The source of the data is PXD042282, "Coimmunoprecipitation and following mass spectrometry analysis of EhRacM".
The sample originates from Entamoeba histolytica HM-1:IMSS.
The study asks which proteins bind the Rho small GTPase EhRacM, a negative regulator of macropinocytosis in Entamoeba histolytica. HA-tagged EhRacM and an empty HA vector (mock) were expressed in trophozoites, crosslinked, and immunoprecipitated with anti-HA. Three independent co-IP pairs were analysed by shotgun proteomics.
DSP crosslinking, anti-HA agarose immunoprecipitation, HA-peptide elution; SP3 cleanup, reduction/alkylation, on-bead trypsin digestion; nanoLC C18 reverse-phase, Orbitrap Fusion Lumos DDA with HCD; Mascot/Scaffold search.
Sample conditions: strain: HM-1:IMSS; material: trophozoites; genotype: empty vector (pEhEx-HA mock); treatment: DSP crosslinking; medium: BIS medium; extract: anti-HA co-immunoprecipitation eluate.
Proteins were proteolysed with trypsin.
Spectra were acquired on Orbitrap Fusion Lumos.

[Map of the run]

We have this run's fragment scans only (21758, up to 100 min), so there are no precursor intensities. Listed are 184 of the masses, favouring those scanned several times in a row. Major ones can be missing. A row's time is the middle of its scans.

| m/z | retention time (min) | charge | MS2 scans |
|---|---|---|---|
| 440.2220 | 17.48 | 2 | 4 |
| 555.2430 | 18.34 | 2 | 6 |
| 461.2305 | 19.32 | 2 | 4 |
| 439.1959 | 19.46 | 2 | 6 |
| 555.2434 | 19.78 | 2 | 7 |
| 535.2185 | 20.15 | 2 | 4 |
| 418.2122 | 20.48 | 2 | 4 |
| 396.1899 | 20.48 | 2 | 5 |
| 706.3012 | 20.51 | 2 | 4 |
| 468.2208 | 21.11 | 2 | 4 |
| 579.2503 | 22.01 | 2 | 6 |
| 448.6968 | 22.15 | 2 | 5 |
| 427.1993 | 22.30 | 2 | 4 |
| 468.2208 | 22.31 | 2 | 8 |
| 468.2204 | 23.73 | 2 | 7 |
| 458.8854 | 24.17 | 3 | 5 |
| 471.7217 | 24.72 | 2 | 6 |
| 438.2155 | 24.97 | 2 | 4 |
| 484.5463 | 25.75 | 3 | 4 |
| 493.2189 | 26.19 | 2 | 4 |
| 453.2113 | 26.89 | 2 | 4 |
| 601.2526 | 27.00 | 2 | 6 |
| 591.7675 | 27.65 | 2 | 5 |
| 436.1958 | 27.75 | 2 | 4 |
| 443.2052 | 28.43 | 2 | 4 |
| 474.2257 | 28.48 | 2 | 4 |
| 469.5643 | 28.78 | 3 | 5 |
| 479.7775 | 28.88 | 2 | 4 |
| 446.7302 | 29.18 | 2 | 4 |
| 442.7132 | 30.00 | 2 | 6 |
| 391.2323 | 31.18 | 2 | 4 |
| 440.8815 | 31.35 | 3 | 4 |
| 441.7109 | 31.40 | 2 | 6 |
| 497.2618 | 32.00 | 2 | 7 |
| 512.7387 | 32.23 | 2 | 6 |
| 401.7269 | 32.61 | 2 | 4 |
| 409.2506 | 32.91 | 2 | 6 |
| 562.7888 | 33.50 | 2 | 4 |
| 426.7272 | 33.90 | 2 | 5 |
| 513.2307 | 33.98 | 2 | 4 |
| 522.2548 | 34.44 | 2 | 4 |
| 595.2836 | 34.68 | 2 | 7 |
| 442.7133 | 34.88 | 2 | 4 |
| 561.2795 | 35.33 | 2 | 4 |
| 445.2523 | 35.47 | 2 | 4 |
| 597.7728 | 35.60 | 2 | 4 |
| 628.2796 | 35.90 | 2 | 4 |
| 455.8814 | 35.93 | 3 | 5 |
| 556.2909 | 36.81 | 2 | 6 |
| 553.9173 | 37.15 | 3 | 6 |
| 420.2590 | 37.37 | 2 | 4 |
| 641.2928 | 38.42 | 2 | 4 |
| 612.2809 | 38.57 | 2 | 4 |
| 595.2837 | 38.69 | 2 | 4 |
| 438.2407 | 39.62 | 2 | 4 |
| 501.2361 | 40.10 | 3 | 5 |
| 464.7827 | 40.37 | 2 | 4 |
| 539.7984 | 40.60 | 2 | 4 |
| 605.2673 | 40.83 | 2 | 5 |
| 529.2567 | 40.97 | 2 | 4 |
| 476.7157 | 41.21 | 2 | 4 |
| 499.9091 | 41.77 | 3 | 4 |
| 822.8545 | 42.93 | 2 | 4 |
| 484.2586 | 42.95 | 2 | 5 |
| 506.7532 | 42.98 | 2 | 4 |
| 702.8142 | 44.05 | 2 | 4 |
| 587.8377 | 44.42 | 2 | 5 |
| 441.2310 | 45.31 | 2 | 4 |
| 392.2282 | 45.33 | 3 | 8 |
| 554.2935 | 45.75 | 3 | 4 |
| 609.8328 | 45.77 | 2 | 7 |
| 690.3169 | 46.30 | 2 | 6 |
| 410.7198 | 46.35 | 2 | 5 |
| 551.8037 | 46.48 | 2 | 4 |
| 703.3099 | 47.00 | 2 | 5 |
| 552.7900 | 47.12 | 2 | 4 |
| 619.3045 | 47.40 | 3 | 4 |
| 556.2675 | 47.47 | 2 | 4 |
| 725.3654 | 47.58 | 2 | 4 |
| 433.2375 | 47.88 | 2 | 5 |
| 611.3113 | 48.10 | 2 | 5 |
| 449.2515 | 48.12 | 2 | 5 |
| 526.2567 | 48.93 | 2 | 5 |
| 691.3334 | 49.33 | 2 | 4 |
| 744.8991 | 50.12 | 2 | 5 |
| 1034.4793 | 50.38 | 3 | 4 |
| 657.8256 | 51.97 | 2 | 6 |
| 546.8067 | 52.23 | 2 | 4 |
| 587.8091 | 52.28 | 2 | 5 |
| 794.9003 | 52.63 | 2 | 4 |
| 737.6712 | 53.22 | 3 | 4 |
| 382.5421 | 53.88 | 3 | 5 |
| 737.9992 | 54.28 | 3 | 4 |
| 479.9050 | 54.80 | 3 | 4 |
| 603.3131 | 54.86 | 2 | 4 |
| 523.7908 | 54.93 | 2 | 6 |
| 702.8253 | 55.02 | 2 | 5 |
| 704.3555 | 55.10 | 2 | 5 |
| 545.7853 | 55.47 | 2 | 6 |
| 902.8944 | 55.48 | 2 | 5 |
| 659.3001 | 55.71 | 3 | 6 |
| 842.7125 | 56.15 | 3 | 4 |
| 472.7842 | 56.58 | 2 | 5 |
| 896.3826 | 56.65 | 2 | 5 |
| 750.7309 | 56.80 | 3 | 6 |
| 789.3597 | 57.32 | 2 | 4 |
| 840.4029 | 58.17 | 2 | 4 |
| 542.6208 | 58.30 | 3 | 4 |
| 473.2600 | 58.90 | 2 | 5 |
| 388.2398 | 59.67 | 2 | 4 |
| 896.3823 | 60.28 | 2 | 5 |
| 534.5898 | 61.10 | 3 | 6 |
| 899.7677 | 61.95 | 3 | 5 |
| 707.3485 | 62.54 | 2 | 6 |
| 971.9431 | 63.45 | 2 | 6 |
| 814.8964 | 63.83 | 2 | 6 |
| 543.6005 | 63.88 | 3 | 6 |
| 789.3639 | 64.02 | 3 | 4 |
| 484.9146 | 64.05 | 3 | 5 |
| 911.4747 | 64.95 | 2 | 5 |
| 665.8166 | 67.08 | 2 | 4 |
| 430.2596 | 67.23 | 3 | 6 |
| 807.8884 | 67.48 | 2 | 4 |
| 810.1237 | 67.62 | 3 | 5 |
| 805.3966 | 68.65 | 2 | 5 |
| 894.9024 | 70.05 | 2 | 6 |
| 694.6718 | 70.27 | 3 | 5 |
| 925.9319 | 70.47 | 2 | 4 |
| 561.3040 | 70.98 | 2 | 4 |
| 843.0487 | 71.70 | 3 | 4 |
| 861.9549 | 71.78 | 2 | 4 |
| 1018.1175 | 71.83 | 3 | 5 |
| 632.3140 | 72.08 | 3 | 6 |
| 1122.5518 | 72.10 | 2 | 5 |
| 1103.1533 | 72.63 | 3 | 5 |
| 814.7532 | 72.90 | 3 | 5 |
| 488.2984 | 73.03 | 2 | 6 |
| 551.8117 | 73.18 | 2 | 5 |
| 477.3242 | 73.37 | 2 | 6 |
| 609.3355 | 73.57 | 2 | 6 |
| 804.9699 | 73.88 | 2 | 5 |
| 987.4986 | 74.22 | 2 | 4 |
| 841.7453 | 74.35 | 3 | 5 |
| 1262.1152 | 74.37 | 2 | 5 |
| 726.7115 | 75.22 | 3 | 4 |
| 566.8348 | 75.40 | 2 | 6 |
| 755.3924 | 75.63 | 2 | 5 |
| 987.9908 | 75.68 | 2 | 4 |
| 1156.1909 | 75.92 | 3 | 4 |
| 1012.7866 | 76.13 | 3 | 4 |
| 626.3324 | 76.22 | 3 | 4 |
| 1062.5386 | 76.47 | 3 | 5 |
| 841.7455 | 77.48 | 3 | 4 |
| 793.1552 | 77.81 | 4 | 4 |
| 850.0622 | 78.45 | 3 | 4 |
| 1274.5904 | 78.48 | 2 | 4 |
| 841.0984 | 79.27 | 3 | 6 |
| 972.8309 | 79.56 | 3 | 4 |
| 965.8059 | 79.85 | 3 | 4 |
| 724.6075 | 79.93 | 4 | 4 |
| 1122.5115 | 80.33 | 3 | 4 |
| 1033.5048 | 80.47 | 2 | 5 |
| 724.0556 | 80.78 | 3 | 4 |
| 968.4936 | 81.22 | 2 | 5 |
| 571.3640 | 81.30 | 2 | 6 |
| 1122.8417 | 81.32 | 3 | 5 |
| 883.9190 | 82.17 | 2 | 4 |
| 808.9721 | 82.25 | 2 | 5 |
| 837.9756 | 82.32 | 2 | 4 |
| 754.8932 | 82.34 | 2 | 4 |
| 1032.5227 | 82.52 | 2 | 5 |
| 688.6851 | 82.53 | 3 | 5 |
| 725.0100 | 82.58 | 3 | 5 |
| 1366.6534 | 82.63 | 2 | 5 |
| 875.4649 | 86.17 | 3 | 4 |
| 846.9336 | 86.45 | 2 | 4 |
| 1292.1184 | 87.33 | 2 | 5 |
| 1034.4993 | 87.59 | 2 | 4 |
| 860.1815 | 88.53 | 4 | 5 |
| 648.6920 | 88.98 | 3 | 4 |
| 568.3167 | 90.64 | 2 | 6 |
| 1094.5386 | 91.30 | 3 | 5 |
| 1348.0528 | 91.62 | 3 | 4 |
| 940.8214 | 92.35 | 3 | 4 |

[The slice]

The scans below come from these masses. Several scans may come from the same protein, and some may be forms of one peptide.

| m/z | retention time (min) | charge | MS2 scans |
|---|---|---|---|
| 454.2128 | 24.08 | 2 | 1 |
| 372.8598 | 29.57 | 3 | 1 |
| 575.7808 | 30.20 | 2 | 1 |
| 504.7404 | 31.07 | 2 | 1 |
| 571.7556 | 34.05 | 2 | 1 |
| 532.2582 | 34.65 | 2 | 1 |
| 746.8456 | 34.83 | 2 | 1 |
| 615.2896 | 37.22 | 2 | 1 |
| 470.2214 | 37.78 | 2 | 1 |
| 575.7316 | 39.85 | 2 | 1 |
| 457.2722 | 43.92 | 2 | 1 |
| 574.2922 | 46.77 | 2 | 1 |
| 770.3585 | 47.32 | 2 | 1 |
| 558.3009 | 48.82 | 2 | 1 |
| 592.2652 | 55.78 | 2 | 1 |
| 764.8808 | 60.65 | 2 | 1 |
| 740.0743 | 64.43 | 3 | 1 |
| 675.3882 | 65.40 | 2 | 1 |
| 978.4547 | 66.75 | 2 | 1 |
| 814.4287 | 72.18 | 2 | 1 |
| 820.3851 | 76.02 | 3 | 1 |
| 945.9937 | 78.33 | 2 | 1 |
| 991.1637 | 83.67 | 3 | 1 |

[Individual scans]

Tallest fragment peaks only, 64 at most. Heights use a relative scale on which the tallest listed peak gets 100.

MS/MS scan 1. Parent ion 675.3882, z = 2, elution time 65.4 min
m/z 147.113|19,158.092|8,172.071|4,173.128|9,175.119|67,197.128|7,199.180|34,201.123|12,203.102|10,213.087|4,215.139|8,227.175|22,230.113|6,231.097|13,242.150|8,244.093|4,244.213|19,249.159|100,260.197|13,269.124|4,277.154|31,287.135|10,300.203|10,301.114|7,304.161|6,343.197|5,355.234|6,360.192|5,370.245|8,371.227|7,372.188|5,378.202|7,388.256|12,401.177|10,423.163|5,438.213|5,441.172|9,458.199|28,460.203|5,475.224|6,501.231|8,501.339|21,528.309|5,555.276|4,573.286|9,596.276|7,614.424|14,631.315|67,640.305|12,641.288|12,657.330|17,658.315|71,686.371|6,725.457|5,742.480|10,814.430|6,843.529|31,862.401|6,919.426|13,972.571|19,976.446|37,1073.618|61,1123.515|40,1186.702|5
Ions assigned:
y1: 147.113
a2: 249.159
y2: 260.197
b2: 277.154
TQI internal: 343.197
QIL internal: 355.234
b3-18: 360.192
y3-18: 370.245
y3-17: 371.227
b3: 378.202
y3: 388.256
TETQ internal: 460.203
y4: 501.339
y9-18^2+: 528.309
y5: 614.424
y6-17: 725.457
y6: 742.480
y7: 843.529
y8: 972.571
y9: 1073.618
y10: 1186.702
Proposed sequence: YLTETQILQIK 99%
Source protein: Calcium-transporting ATPase (EHI_030830, C4M1F1)
Looks chimeric with: ILFGGGFPEQER, 2+, precursor 675.34. Ions: y1 175.119, b2 227.175, y2 304.161, y5 658.315, y7 862.401, y8 919.426, y9 976.446, y10 1123.515

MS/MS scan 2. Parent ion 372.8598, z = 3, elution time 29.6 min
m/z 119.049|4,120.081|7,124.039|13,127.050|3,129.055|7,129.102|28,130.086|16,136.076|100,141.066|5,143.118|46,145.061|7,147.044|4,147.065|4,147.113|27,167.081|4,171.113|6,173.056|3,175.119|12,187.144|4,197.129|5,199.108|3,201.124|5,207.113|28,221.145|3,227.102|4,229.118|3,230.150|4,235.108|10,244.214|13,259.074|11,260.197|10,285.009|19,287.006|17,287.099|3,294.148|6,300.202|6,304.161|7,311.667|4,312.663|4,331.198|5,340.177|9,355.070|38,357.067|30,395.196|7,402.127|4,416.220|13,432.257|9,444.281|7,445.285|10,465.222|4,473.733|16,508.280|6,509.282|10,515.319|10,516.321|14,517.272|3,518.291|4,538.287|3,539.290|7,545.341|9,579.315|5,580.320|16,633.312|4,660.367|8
Ions assigned:
a2: 143.118
b2: 171.113
y1: 175.119
y2: 304.161
y7^2+: 416.220
y3: 432.257
y8-17^2+: 465.222
y8^2+: 473.733
y4: 545.341
y5: 660.367
Proposed sequence: GLDGNDLKER 99%
Source protein: Calcium-transporting ATPase (EHI_030830, C4M1F1)

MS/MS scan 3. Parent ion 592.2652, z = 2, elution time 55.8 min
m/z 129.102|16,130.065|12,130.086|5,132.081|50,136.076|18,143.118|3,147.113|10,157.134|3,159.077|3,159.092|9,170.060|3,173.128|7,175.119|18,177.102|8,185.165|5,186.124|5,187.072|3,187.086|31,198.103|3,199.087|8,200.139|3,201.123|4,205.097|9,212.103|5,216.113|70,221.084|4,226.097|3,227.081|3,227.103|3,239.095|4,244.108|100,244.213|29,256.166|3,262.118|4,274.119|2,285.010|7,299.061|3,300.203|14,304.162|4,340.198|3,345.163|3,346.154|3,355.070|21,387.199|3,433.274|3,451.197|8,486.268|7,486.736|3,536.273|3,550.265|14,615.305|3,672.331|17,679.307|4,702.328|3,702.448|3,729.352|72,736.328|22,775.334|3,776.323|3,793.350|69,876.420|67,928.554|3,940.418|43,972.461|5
Ions assigned:
GE-28 internal: 159.077
imm(W): 159.092
y1: 175.119
FG-28 internal: 177.102
GE internal: 187.072
FG internal: 205.097
a2: 216.113
b2-18: 226.097
b2: 244.108
FGG internal: 262.118
y2: 304.162
y3-64: 387.199
y3: 451.197
y4-64: 486.268
y4: 550.265
y5-64: 615.305
y6-64: 672.331
y5: 679.307
y7-64: 729.352
y6: 736.328
y7-18: 775.334
y7-17: 776.323
y7: 793.350
y8-64: 876.420
y8: 940.418
Proposed sequence: GWFGGEVM[Oxidation]ER 99%
Source protein: Calcium-transporting ATPase (EHI_030830, C4M1F1)

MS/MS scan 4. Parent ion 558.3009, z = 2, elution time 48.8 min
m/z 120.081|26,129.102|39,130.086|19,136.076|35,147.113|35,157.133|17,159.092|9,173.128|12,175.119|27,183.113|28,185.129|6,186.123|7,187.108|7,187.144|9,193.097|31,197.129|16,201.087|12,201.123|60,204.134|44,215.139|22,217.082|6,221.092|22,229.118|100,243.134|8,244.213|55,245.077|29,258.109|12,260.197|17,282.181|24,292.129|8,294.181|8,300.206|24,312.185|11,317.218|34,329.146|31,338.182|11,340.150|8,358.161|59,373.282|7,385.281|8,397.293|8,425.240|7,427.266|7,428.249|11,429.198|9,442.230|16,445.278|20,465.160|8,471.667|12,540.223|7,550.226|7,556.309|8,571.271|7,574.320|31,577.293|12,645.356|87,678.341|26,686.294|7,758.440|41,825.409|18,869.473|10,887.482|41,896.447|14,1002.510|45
Ions assigned:
y1-18: 129.102
y1-17: 130.086
y1: 147.113
LA-28 internal: 157.133
LA internal: 185.129
y2-18: 186.123
y2-17: 187.108
AE internal: 201.087
a2: 201.123
y2: 204.134
EL-28 internal: 215.139
DE-28 internal: 217.082
b2: 229.118
EL internal: 243.134
DE internal: 245.077
EQ internal: 258.109
y3: 317.218
AEQ internal: 329.146
b3-18: 340.150
b3: 358.161
y4-18: 427.266
y4-17: 428.249
DELA internal: 429.198
LAEQ internal: 442.230
y4: 445.278
y5-18: 556.309
y5: 574.320
y6: 645.356
y7: 758.440
y8-18: 869.473
y8: 887.482
y9: 1002.510
Proposed sequence: LDELAEQIGK 99%
Source protein: Calcium-transporting ATPase (EHI_030830, C4M1F1)

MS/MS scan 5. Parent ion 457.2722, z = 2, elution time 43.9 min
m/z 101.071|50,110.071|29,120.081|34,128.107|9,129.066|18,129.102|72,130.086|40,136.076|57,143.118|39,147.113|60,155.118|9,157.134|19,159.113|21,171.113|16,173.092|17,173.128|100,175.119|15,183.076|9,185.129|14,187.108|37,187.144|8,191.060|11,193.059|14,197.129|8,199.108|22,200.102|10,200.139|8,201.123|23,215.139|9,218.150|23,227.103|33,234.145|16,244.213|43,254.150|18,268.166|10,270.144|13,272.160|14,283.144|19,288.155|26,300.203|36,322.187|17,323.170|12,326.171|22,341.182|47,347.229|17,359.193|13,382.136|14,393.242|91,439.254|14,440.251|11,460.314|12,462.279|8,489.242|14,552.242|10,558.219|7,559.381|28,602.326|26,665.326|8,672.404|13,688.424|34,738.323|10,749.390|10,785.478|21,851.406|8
Ions assigned:
a2: 101.071
b2: 129.066
y1-18: 129.102
y1-17: 130.086
y1: 147.113
y2: 234.145
PEV internal: 326.171
y3: 347.229
y7^2+: 393.242
PEVI internal: 439.254
y4: 460.314
y5: 559.381
y6: 688.424
y7: 785.478
Proposed sequence: GAPEVILSK 99%
Source protein: Calcium-transporting ATPase (EHI_030830, C4M1F1)

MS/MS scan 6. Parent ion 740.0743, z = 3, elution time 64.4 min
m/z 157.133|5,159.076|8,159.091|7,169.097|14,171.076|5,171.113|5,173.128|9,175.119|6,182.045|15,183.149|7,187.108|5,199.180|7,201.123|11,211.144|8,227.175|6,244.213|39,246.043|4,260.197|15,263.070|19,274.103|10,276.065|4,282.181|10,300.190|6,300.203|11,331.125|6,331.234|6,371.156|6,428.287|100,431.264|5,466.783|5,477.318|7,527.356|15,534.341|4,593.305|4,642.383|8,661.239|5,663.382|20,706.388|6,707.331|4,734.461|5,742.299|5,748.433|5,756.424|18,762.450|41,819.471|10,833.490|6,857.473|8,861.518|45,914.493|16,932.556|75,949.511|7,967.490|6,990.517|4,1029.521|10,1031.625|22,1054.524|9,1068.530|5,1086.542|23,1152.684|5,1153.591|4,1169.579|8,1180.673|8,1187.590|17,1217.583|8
Ions assigned:
TG internal: 159.076
PA internal: 169.097
VA internal: 171.113
VT-28 internal: 173.128
a2: 199.180
VT internal: 201.123
b2: 227.175
y2: 260.197
TGD internal: 274.103
PAL internal: 282.181
TND internal: 331.125
y3: 331.234
y4: 428.287
b8^2+: 431.264
b9^2+: 466.783
b4: 477.318
y5: 527.356
b5: 534.341
y6: 642.383
b6: 663.382
a7: 734.461
y7: 756.424
b7: 762.450
y8: 857.473
b8: 861.518
y9: 914.493
b9: 932.556
y10: 1029.521
b10: 1031.625
y11-18: 1068.530
y11: 1086.542
y12-18: 1169.579
y12: 1187.590
Proposed sequence: LILHGEVVAVTGDGTNDVPALK 99%
Source protein: Calcium-transporting ATPase (EHI_030830, C4M1F1)

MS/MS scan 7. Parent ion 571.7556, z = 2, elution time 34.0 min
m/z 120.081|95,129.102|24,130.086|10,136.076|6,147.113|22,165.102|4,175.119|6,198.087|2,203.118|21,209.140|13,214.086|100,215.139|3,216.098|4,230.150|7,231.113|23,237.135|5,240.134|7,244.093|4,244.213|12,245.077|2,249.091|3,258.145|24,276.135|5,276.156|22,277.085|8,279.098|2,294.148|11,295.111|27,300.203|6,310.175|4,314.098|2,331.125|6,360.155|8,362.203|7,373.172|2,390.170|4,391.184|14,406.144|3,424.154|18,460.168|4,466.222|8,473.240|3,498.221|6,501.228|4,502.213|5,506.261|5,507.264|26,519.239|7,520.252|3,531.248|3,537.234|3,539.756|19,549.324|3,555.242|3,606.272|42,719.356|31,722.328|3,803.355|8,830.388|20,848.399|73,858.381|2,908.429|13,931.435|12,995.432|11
Ions assigned:
imm(F): 120.081
y1-18: 129.102
y1-17: 130.086
y1: 147.113
SQ-18 internal: 198.087
SQ internal: 216.098
b2-64: 231.113
QD internal: 244.093
DE internal: 245.077
M[Oxidation]E-28 internal: 249.091
y2-18: 258.145
y2: 276.156
M[Oxidation]E internal: 277.085
b2: 295.111
SQD internal: 331.125
b3-64: 360.155
y3-18: 373.172
M[Oxidation]EL internal: 390.170
y3: 391.184
b3-18: 406.144
b3: 424.154
SQDE internal: 460.168
y8-64^2+: 466.222
b4-64: 473.240
y8^2+: 498.221
y4-18: 501.228
y4-17: 502.213
y4: 519.239
b4: 537.234
prec-64^2+: 539.756
y5: 606.272
y6: 719.356
b7-64: 803.355
y7-18: 830.388
y7: 848.399
y8-64: 931.435
y8: 995.432
Proposed sequence: FM[Oxidation]ELSQDEK 99%
Source protein: Calcium-transporting ATPase (EHI_030830, C4M1F1)

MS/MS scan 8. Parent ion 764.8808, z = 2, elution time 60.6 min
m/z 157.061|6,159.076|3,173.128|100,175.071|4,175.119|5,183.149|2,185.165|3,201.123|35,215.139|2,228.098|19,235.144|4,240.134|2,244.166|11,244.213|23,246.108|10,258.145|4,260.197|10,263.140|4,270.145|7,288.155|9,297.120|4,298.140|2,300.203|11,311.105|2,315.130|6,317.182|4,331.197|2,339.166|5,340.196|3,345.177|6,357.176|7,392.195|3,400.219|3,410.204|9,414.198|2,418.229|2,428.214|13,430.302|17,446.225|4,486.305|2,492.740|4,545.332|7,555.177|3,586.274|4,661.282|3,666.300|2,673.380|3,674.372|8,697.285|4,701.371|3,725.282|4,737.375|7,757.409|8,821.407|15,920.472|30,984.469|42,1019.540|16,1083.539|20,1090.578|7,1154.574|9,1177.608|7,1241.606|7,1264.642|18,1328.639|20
Ions assigned:
SS-18 internal: 157.061
SA internal: 159.076
a2: 173.128
SS internal: 175.071
b2: 201.123
SSA-18 internal: 228.098
VY-28 internal: 235.144
SAV-18 internal: 240.134
SSA internal: 246.108
SAV internal: 258.145
y2: 260.197
VY internal: 263.140
b3-18: 270.145
b3: 288.155
YM[Oxidation] internal: 311.105
SSAV internal: 345.177
b4-18: 357.176
a5: 418.229
b5-18: 428.214
y4: 430.302
b5: 446.225
y8^2+: 492.740
y5: 545.332
YM[Oxidation]ED internal: 555.177
y6: 674.372
y7-64: 757.409
y7: 821.407
y8-64: 920.472
y8: 984.469
y9-64: 1019.540
y9: 1083.539
y10-64: 1090.578
y10: 1154.574
y11-64: 1177.608
y11: 1241.606
y12-64: 1264.642
y12: 1328.639
Proposed sequence: SISSAVYM[Oxidation]EDGILK 99%
Source protein: Calcium-transporting ATPase (EHI_030830, C4M1F1)

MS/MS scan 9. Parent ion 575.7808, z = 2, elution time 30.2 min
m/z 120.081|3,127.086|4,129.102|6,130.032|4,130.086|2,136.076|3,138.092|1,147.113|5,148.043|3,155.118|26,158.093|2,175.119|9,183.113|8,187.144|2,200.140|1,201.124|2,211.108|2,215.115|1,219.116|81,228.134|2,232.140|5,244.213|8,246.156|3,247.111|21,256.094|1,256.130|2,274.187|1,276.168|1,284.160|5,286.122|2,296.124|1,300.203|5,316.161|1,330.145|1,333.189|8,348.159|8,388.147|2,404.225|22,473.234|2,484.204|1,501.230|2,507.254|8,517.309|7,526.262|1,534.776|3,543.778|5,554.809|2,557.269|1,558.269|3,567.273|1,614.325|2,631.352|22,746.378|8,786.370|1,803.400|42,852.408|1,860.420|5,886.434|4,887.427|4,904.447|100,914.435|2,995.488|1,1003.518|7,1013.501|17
Ions assigned:
y1-17: 158.093
y1: 175.119
b2-64: 183.113
NI-28 internal: 200.140
VT internal: 201.124
y2-17: 215.115
a2: 219.116
NI internal: 228.134
y2: 232.140
b2: 247.111
b3-64: 284.160
y3-17: 316.161
b3-18: 330.145
y3: 333.189
b3: 348.159
TGDN internal: 388.147
y4: 404.225
y5: 517.309
prec-64^2+: 543.778
y6-17: 614.325
y6: 631.352
y7: 746.378
y8-17: 786.370
y8: 803.400
y9-18: 886.434
y9-17: 887.427
y9: 904.447
y10: 1003.518
Proposed sequence: M[Oxidation]VTGDNIATGR 99%
Source protein: Calcium-transporting ATPase (EHI_030830, C4M1F1)

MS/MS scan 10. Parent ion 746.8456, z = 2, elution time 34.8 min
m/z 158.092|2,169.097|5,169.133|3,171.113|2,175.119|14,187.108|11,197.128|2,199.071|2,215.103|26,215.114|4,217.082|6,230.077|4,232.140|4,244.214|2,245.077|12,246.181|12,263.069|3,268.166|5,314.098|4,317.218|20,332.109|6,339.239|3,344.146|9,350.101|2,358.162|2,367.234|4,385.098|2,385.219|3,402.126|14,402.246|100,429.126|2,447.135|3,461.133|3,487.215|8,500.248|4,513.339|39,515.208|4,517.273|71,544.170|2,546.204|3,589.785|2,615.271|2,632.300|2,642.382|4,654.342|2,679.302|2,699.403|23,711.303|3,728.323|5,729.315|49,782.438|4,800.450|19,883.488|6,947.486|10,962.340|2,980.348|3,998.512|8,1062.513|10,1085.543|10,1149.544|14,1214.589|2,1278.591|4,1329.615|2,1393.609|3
Ions assigned:
a2: 187.108
b2: 215.103
y2: 246.181
PVA internal: 268.166
DES-18 internal: 314.098
y3: 317.218
DES internal: 332.109
b3: 344.146
SDM[Oxidation] internal: 350.101
PVAV internal: 367.234
DESD internal: 447.135
y5: 513.339
b5: 546.204
y6: 642.382
y7: 699.403
y8-18: 782.438
y8: 800.450
y9-64: 883.488
y9: 947.486
b9-18: 962.340
b9: 980.348
y10-64: 998.512
y10: 1062.513
y11-64: 1085.543
y11: 1149.544
y12-64: 1214.589
y12: 1278.591
y13-64: 1329.615
y13: 1393.609
Proposed sequence: VDESDM[Oxidation]TGEPVAVK 99%
Source protein: Calcium-transporting ATPase (EHI_030830, C4M1F1)

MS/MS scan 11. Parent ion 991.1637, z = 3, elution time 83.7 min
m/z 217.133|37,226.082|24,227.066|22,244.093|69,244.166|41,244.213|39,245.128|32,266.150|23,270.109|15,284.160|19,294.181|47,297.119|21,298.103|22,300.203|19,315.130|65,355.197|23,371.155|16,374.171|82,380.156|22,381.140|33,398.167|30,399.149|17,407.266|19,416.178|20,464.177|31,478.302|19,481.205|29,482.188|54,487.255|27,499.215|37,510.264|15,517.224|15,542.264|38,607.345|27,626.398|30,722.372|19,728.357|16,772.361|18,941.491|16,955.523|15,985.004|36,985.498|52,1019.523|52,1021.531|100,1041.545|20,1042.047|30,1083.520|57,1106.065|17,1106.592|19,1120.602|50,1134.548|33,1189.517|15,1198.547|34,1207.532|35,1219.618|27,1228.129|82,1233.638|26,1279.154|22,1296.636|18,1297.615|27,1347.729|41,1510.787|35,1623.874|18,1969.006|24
Ions assigned:
PF-28 internal: 217.133
b2-18: 226.082
b2-17: 227.066
b2: 244.093
PF internal: 245.128
y2: 294.181
b3-18: 297.119
b3-17: 298.103
b3: 315.130
PFE internal: 374.171
b4-18: 398.167
b4-17: 399.149
y3: 407.266
b4: 416.178
y4: 478.302
PFEI internal: 487.255
b5-18: 499.215
b5: 517.224
y5: 607.345
y6: 722.372
y17^2+: 941.491
y18^2+: 985.004
y18^2+ isotope: 985.498
y9: 1021.531
y19^2+: 1041.545
y19^2+ isotope: 1042.047
y20^2+: 1106.065
y10: 1120.602
y22-17^2+: 1219.618
y22^2+: 1228.129
y12: 1347.729
y13: 1510.787
y14: 1623.874
y18: 1969.006
Proposed sequence: QDATTPFEISGNSLYNLVGNKDEALFK 99%
Source protein: Calcium-transporting ATPase (EHI_030830, C4M1F1)

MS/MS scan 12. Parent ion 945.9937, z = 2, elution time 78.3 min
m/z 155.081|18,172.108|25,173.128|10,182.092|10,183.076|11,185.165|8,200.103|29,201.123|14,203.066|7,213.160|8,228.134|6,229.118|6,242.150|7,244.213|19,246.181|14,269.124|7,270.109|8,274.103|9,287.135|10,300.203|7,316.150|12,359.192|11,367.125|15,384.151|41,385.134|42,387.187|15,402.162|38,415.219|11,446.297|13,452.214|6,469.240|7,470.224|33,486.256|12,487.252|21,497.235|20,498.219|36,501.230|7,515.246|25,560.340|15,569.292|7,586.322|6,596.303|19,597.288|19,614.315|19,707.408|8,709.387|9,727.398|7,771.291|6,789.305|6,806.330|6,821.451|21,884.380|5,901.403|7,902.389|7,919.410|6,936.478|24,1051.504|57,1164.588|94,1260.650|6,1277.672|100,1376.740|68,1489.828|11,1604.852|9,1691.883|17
Ions assigned:
a2: 172.108
SI-28 internal: 173.128
b2-18: 182.092
b2-17: 183.076
IV-28 internal: 185.165
b2: 200.103
SI internal: 201.123
SD internal: 203.066
IV internal: 213.160
DI internal: 229.118
y2: 246.181
b3-18: 269.124
b3-17: 270.109
ASD internal: 274.103
b3: 287.135
SDI internal: 316.150
b4-18: 384.151
b4-17: 385.134
ASDI internal: 387.187
b4: 402.162
SDIV internal: 415.219
y4: 446.297
a5: 487.252
b5-18: 497.235
b5-17: 498.219
b5: 515.246
y5: 560.340
a6: 586.322
b6-18: 596.303
b6-17: 597.288
b6: 614.315
y6: 707.408
b7-18: 709.387
b7: 727.398
y7: 821.451
y8: 936.478
y9: 1051.504
y10: 1164.588
y11-17: 1260.650
y11: 1277.672
y12: 1376.740
y13: 1489.828
y14: 1604.852
y15: 1691.883
Proposed sequence: QASDIVILDDNFNSIVK 99%
Source protein: Calcium-transporting ATPase (EHI_030830, C4M1F1)

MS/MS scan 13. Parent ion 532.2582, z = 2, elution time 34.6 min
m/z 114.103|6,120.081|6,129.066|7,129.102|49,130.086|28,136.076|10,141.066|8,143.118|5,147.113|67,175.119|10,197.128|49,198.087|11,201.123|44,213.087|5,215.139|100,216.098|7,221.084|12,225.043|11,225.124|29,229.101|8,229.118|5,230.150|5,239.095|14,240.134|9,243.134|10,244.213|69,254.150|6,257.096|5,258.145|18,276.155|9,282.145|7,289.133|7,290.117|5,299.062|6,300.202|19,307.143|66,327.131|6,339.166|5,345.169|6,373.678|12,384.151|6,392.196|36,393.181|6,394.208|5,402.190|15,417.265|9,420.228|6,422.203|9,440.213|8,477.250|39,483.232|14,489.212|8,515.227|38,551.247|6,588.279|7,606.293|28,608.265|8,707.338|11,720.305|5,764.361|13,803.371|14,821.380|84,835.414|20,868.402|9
Ions assigned:
y1-18: 129.102
y1-17: 130.086
y1: 147.113
GGT-18 internal: 198.087
a2: 215.139
GGT internal: 216.098
b2-18: 225.124
b2: 243.134
b3-18: 282.145
y2-18: 289.133
y2-17: 290.117
y2: 307.143
b4-18: 339.166
y6-18^2+: 345.169
y7-18^2+: 373.678
y8-18^2+: 402.190
y3: 420.228
b5-18: 440.213
y4: 477.250
y5-18: 588.279
y5: 606.293
y6: 707.338
y7: 764.361
y8-18: 803.371
y8: 821.380
Proposed sequence: ELGGTEGIC[Carbamidomethyl]K 99%
Source protein: Calcium-transporting ATPase (EHI_030830, C4M1F1)

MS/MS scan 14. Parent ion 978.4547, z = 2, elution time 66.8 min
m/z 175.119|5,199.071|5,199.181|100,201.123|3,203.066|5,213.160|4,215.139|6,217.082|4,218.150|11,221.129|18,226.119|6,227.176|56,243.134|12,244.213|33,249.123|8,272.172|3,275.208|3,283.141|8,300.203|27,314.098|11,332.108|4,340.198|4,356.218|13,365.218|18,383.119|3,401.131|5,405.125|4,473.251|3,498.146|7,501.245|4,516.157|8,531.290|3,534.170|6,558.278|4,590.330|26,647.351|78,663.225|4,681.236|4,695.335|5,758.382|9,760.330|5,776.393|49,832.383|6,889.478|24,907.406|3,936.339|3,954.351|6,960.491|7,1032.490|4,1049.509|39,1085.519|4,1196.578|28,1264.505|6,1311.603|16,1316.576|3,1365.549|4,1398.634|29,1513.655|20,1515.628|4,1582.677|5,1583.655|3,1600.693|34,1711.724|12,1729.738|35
Ions assigned:
ES-18 internal: 199.071
a2: 199.181
y2-17: 201.123
SD internal: 203.066
IE-28 internal: 215.139
ES internal: 217.082
y2: 218.150
PQ internal: 226.119
b2: 227.176
IE internal: 243.134
GPQ internal: 283.141
ESD-18 internal: 314.098
ESD internal: 332.108
b3: 356.218
y3: 365.218
SDSD internal: 405.125
b5: 558.278
y5: 590.330
y6: 647.351
y7-18: 758.382
b7: 760.330
y7: 776.393
y8: 889.478
b8: 907.406
y9-17: 1032.490
y9: 1049.509
y10: 1196.578
y11: 1311.603
y12: 1398.634
y13: 1513.655
y14-18: 1582.677
y14-17: 1583.655
y14: 1600.693
y15-18: 1711.724
y15: 1729.738
Proposed sequence: IIESDSDFC[Carbamidomethyl]IEGPQFAK 99%
Source protein: Calcium-transporting ATPase (EHI_030830, C4M1F1)

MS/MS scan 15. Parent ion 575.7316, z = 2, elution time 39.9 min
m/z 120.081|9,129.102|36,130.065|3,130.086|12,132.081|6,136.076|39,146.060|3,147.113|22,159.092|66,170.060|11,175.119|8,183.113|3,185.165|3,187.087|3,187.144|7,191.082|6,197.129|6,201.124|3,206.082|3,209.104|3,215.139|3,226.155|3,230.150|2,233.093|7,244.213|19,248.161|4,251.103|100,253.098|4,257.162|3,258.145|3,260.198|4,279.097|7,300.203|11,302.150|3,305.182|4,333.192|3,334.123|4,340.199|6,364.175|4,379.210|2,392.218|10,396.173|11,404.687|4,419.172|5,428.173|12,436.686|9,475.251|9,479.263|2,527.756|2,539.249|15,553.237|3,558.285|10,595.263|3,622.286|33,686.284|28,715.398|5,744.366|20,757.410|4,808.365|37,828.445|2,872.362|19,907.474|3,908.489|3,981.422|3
Ions assigned:
y1-18: 129.102
y1-17: 130.086
imm(Y): 136.076
y1: 147.113
imm(W): 159.092
y2-18: 230.150
y2: 248.161
a2: 251.103
b2: 279.097
y3: 305.182
WM[Oxidation] internal: 334.123
y4: 392.218
y7-64^2+: 404.687
y7-17^2+: 428.173
y7^2+: 436.686
y5-64: 475.251
y5: 539.249
y6-64: 622.286
y6: 686.284
y7-64: 808.365
y7: 872.362
Proposed sequence: DYWM[Oxidation]M[Oxidation]SGTK 99%
Source protein: Calcium-transporting ATPase (EHI_030830, C4M1F1)

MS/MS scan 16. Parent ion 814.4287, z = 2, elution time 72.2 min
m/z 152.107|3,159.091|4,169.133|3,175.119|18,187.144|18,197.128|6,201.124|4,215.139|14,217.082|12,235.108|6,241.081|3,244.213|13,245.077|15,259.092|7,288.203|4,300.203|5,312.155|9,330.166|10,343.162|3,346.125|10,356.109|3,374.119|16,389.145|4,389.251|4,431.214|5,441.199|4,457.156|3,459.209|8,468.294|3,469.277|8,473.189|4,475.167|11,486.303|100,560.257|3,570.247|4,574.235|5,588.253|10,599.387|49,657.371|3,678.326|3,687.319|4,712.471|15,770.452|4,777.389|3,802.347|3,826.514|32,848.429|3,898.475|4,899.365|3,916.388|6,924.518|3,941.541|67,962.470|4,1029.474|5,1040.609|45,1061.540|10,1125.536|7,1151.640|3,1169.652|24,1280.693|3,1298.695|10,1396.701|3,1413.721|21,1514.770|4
Ions assigned:
y1: 175.119
a2: 187.144
b2-18: 197.128
b2: 215.139
TD internal: 217.082
EE-18 internal: 241.081
DE internal: 245.077
EE internal: 259.092
y2: 288.203
b3-18: 312.155
b3: 330.166
DNI internal: 343.162
TDE internal: 346.125
DEE-18 internal: 356.109
DEE internal: 374.119
y3: 389.251
a4: 431.214
b4-18: 441.199
b4: 459.209
y4-18: 468.294
y4-17: 469.277
DEEV internal: 473.189
TDEE internal: 475.167
y4: 486.303
a5: 560.257
b5: 588.253
y5: 599.387
b6: 687.319
y6: 712.471
b7: 802.347
y7: 826.514
b8-17: 899.365
b8: 916.388
y8-17: 924.518
y8: 941.541
b9: 1029.474
y9: 1040.609
b10-17: 1125.536
y10-18: 1151.640
y10: 1169.652
y11-18: 1280.693
y11: 1298.695
y12-17: 1396.701
y12: 1413.721
y13: 1514.770
Proposed sequence: LTDEEVDNILPTLR 99%
Source protein: Calcium-transporting ATPase (EHI_030830, C4M1F1)

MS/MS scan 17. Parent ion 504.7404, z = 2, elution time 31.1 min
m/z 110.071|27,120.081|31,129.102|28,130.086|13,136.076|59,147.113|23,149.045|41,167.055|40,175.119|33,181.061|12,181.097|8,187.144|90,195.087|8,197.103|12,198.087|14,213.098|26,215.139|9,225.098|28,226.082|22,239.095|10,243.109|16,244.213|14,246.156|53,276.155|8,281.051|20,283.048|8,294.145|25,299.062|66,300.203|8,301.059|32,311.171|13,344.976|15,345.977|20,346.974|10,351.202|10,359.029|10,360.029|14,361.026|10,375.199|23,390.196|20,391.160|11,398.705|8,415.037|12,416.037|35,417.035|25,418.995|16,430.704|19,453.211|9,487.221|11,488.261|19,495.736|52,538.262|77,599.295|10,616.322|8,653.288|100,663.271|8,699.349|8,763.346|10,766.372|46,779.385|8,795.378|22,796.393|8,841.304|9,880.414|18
Ions assigned:
imm(Y): 136.076
y1: 175.119
b2-18: 225.098
b2-17: 226.082
b2: 243.109
y2: 246.156
y3: 375.199
b4-18: 453.211
prec-18^2+: 495.736
y4: 538.262
y5: 653.288
y6: 766.372
y7: 880.414
Proposed sequence: QNIDYEAR 99%
Source protein: Calcium-transporting ATPase (EHI_030830, C4M1F1)

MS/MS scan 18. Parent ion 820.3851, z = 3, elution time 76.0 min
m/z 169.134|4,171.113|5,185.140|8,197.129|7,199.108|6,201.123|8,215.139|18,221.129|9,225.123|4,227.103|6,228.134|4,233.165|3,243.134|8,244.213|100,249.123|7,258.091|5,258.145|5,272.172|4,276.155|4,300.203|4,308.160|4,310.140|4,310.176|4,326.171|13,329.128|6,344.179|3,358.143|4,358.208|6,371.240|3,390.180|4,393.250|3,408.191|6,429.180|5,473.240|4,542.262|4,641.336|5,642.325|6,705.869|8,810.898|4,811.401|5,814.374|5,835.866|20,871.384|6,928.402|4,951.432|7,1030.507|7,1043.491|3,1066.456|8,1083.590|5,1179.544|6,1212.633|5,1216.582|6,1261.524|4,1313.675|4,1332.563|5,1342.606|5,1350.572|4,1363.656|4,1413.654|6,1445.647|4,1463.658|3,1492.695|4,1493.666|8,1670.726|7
Ions assigned:
a2: 215.139
b2-18: 225.123
b2: 243.134
y2: 310.176
b3-18: 326.171
APC[Carbamidomethyl] internal: 329.128
b3: 344.179
b4-18: 473.240
y5: 642.325
y7: 814.374
y14^2+: 835.866
y15^2+: 871.384
y16^2+: 928.402
y8: 951.432
y9: 1066.456
y10: 1179.544
y11: 1342.606
y12: 1413.654
y14: 1670.726
Proposed sequence: ELTFLNAPC[Carbamidomethyl]AYIDHGDFGQYK 99%
Source protein: Calcium-transporting ATPase (EHI_030830, C4M1F1)

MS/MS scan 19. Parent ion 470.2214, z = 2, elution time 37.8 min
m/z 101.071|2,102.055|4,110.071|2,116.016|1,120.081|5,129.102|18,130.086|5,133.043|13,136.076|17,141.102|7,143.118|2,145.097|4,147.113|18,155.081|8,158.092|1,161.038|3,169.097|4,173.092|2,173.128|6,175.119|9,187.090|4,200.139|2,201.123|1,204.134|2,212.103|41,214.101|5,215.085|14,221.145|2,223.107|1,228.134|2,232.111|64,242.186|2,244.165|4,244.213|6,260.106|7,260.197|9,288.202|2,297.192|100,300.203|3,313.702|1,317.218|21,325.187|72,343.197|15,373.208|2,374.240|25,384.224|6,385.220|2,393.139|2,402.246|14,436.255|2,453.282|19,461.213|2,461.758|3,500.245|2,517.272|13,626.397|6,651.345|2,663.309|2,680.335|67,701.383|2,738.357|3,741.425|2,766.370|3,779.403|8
Ions assigned:
a1: 133.043
imm(Y): 136.076
y1-17: 158.092
y1: 175.119
a2: 232.111
b2: 260.106
y2: 288.202
y3-17: 385.220
YDN internal: 393.139
y3: 402.246
prec-18^2+: 461.213
y4-17: 500.245
y4: 517.272
y5-17: 663.309
y5: 680.335
y6: 779.403
Proposed sequence: C[Carbamidomethyl]VYDNIR 99%
Source protein: Calcium-transporting ATPase (EHI_030830, C4M1F1)

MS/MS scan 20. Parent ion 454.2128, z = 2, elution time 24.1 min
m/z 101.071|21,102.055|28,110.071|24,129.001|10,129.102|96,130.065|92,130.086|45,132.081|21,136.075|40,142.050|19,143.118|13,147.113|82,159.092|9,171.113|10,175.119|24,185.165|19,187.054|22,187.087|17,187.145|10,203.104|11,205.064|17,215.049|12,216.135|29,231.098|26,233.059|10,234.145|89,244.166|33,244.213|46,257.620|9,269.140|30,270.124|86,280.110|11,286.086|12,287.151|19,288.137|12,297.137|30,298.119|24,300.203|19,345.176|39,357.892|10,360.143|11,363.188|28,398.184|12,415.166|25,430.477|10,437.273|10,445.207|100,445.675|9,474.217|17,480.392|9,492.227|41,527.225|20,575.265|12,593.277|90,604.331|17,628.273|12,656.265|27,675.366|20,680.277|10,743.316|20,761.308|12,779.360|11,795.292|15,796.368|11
Ions assigned:
a1: 101.071
imm(E): 102.055
y1-18: 129.102
y1-17: 130.086
y1: 147.113
imm(W): 159.092
TE-28 internal: 203.104
y2-18: 216.135
TE internal: 231.098
y2: 234.145
a2: 287.151
y5-18^2+: 288.137
b2-18: 297.137
b2-17: 298.119
y3-18: 345.176
TEE internal: 360.143
y3: 363.188
b3-18: 398.184
prec-18^2+: 445.207
y4-18: 474.217
y4: 492.227
b4-18: 527.225
y5-18: 575.265
y5: 593.277
b5-18: 656.265
b6: 761.308
y6: 779.360
Proposed sequence: QWTEESK 99%
Source protein: Calcium-transporting ATPase (EHI_030830, C4M1F1)

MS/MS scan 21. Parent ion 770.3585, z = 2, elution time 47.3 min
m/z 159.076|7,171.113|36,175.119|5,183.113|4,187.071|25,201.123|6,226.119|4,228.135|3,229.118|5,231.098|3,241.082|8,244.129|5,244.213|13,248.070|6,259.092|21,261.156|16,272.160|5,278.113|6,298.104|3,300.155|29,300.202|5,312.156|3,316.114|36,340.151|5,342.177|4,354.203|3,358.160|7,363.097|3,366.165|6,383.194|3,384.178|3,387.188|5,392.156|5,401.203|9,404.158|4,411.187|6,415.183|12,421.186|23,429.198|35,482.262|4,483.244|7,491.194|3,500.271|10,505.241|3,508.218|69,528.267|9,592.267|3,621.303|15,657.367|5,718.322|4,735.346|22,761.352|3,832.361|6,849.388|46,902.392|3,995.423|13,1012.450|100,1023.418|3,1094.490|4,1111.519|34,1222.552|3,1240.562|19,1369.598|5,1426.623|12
Ions assigned:
GE-28 internal: 159.076
b2: 171.113
IS-18 internal: 183.113
GE internal: 187.071
IS internal: 201.123
NI internal: 228.135
EV internal: 229.118
EE-28 internal: 231.098
EE-18 internal: 241.082
y2-17: 244.129
SC[Carbamidomethyl] internal: 248.070
EE internal: 259.092
y2: 261.156
a3: 272.160
YN internal: 278.113
GEE-18 internal: 298.104
b3: 300.155
GEE internal: 316.114
EEV-18 internal: 340.151
NNI internal: 342.177
EEV internal: 358.160
YNN internal: 392.156
a4: 401.203
y3-17: 404.158
b4-18: 411.187
GEEV internal: 415.183
y3: 421.186
b4: 429.198
y4-17: 491.194
a5: 500.271
YNNI internal: 505.241
y4: 508.218
b5: 528.267
y5: 621.303
y6-17: 718.322
y6: 735.346
prec-18^2+: 761.352
y7-17: 832.361
y7: 849.388
b8-17: 902.392
y8-17: 995.423
y8: 1012.450
y9-17: 1094.490
y9: 1111.519
y10-18: 1222.552
y10: 1240.562
y11: 1369.598
y12: 1426.623
Proposed sequence: LGEEVYNNISC[Carbamidomethyl]NK 99%
Source protein: Calcium-transporting ATPase (EHI_030830, C4M1F1)

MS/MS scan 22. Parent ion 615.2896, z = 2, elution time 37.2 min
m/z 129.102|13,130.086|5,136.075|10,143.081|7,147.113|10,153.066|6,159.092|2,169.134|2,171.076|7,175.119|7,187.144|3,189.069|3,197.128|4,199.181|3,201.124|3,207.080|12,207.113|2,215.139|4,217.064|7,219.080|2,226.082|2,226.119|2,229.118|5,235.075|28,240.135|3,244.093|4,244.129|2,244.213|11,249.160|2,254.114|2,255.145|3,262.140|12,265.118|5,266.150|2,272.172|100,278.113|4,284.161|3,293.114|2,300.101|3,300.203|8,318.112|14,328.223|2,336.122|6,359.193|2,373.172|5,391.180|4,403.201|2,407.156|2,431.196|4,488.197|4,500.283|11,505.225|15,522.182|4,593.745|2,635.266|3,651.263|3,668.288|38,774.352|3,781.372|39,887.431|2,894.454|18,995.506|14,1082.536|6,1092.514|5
Ions assigned:
y1-18: 129.102
y1-17: 130.086
imm(Y): 136.075
y1: 147.113
b2-64: 171.076
TI-28 internal: 187.144
TI-18 internal: 197.128
a2: 207.080
TI internal: 215.139
b2-18: 217.064
NE-18 internal: 226.082
b2: 235.075
NE internal: 244.093
y2-18: 244.129
y2: 262.140
YN internal: 278.113
b3-18: 318.112
TII internal: 328.223
b3: 336.122
y3-18: 373.172
y3: 391.180
YNE internal: 407.156
b4-18: 431.196
y4-17: 488.197
y4: 505.225
YNED internal: 522.182
y5-17: 651.263
y5: 668.288
y6: 781.372
y7: 894.454
y8: 995.506
y9: 1082.536
Proposed sequence: M[Oxidation]STIIYNEDK 99%
Source protein: Calcium-transporting ATPase (EHI_030830, C4M1F1)

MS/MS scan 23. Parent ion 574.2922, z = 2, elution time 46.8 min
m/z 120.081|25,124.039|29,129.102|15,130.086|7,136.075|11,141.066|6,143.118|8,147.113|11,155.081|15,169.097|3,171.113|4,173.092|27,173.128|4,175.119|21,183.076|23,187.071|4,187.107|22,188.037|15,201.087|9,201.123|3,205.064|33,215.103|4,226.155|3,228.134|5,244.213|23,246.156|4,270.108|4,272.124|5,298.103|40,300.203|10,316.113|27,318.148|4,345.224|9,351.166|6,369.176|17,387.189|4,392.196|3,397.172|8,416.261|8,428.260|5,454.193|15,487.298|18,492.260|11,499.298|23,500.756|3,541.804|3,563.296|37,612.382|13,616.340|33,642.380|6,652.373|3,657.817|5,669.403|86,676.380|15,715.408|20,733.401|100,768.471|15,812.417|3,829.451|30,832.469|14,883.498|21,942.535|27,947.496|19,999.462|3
Ions assigned:
a2: 173.092
y1: 175.119
b2-18: 183.076
b2: 201.087
DVG internal: 272.124
b3-18: 298.103
b3: 316.113
M[Oxidation]GI internal: 318.148
y3: 345.224
b4-18: 397.172
y4-64: 428.260
b5-18: 454.193
y4: 492.260
y5-64: 499.298
y5: 563.296
y6-64: 612.382
y7-64: 669.403
y6: 676.380
y7: 733.401
y8-64: 768.471
y8: 832.469
y9-64: 883.498
y9: 947.496
Proposed sequence: EADVGLAM[Oxidation]GIR 99%
Source protein: Calcium-transporting ATPase (EHI_030830, C4M1F1)

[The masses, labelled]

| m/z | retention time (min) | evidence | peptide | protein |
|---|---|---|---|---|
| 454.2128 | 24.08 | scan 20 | QWTEESK | Calcium-transporting ATPase (C4M1F1) |
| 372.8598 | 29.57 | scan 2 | GLDGNDLKER | Calcium-transporting ATPase (C4M1F1) |
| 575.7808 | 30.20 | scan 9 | M[Oxidation]VTGDNIATGR | Calcium-transporting ATPase (C4M1F1) |
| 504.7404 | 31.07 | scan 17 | QNIDYEAR | Calcium-transporting ATPase (C4M1F1) |
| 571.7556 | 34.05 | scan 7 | FM[Oxidation]ELSQDEK | Calcium-transporting ATPase (C4M1F1) |
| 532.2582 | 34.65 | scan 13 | ELGGTEGIC[Carbamidomethyl]K | Calcium-transporting ATPase (C4M1F1) |
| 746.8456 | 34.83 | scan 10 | VDESDM[Oxidation]TGEPVAVK | Calcium-transporting ATPase (C4M1F1) |
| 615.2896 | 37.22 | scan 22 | M[Oxidation]STIIYNEDK | Calcium-transporting ATPase (C4M1F1) |
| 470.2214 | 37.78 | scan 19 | C[Carbamidomethyl]VYDNIR | Calcium-transporting ATPase (C4M1F1) |
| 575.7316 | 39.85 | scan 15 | DYWM[Oxidation]M[Oxidation]SGTK | Calcium-transporting ATPase (C4M1F1) |
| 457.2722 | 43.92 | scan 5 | GAPEVILSK | Calcium-transporting ATPase (C4M1F1) |
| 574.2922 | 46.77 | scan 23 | EADVGLAM[Oxidation]GIR | Calcium-transporting ATPase (C4M1F1) |
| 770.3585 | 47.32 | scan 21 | LGEEVYNNISC[Carbamidomethyl]NK | Calcium-transporting ATPase (C4M1F1) |
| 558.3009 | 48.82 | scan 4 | LDELAEQIGK | Calcium-transporting ATPase (C4M1F1) |
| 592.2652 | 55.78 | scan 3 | GWFGGEVM[Oxidation]ER | Calcium-transporting ATPase (C4M1F1) |
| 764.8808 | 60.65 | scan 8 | SISSAVYM[Oxidation]EDGILK | Calcium-transporting ATPase (C4M1F1) |
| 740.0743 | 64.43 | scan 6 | LILHGEVVAVTGDGTNDVPALK | Calcium-transporting ATPase (C4M1F1) |
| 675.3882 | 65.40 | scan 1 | YLTETQILQIK | Calcium-transporting ATPase (C4M1F1) |
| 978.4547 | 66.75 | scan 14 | IIESDSDFC[Carbamidomethyl]IEGPQFAK | Calcium-transporting ATPase (C4M1F1) |
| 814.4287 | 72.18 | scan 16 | LTDEEVDNILPTLR | Calcium-transporting ATPase (C4M1F1) |
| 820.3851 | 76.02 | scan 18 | ELTFLNAPC[Carbamidomethyl]AYIDHGDFGQYK | Calcium-transporting ATPase (C4M1F1) |
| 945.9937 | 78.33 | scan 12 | QASDIVILDDNFNSIVK | Calcium-transporting ATPase (C4M1F1) |
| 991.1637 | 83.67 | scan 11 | QDATTPFEISGNSLYNLVGNKDEALFK | Calcium-transporting ATPase (C4M1F1) |

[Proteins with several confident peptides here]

- Scans 1, 2, 3, 4, 5, 6, 7, 8, 9, 10, 11, 12, 13, 14, 15, 16, 17, 18, 19, 20, 21, 22 and 23: 23 peptides of Calcium-transporting ATPase (EHI_030830, C4M1F1). These scans cover residues 19-55, 64-73, 164-172, 220-233, 238-246, 286-295, 332-338, 430-439, 450-476, 493-500, 521-530, 538-546, 642-652, 660-690, 707-739, 746-762, 769-775, 874-894 and 1006-1016 of its 1026 residues.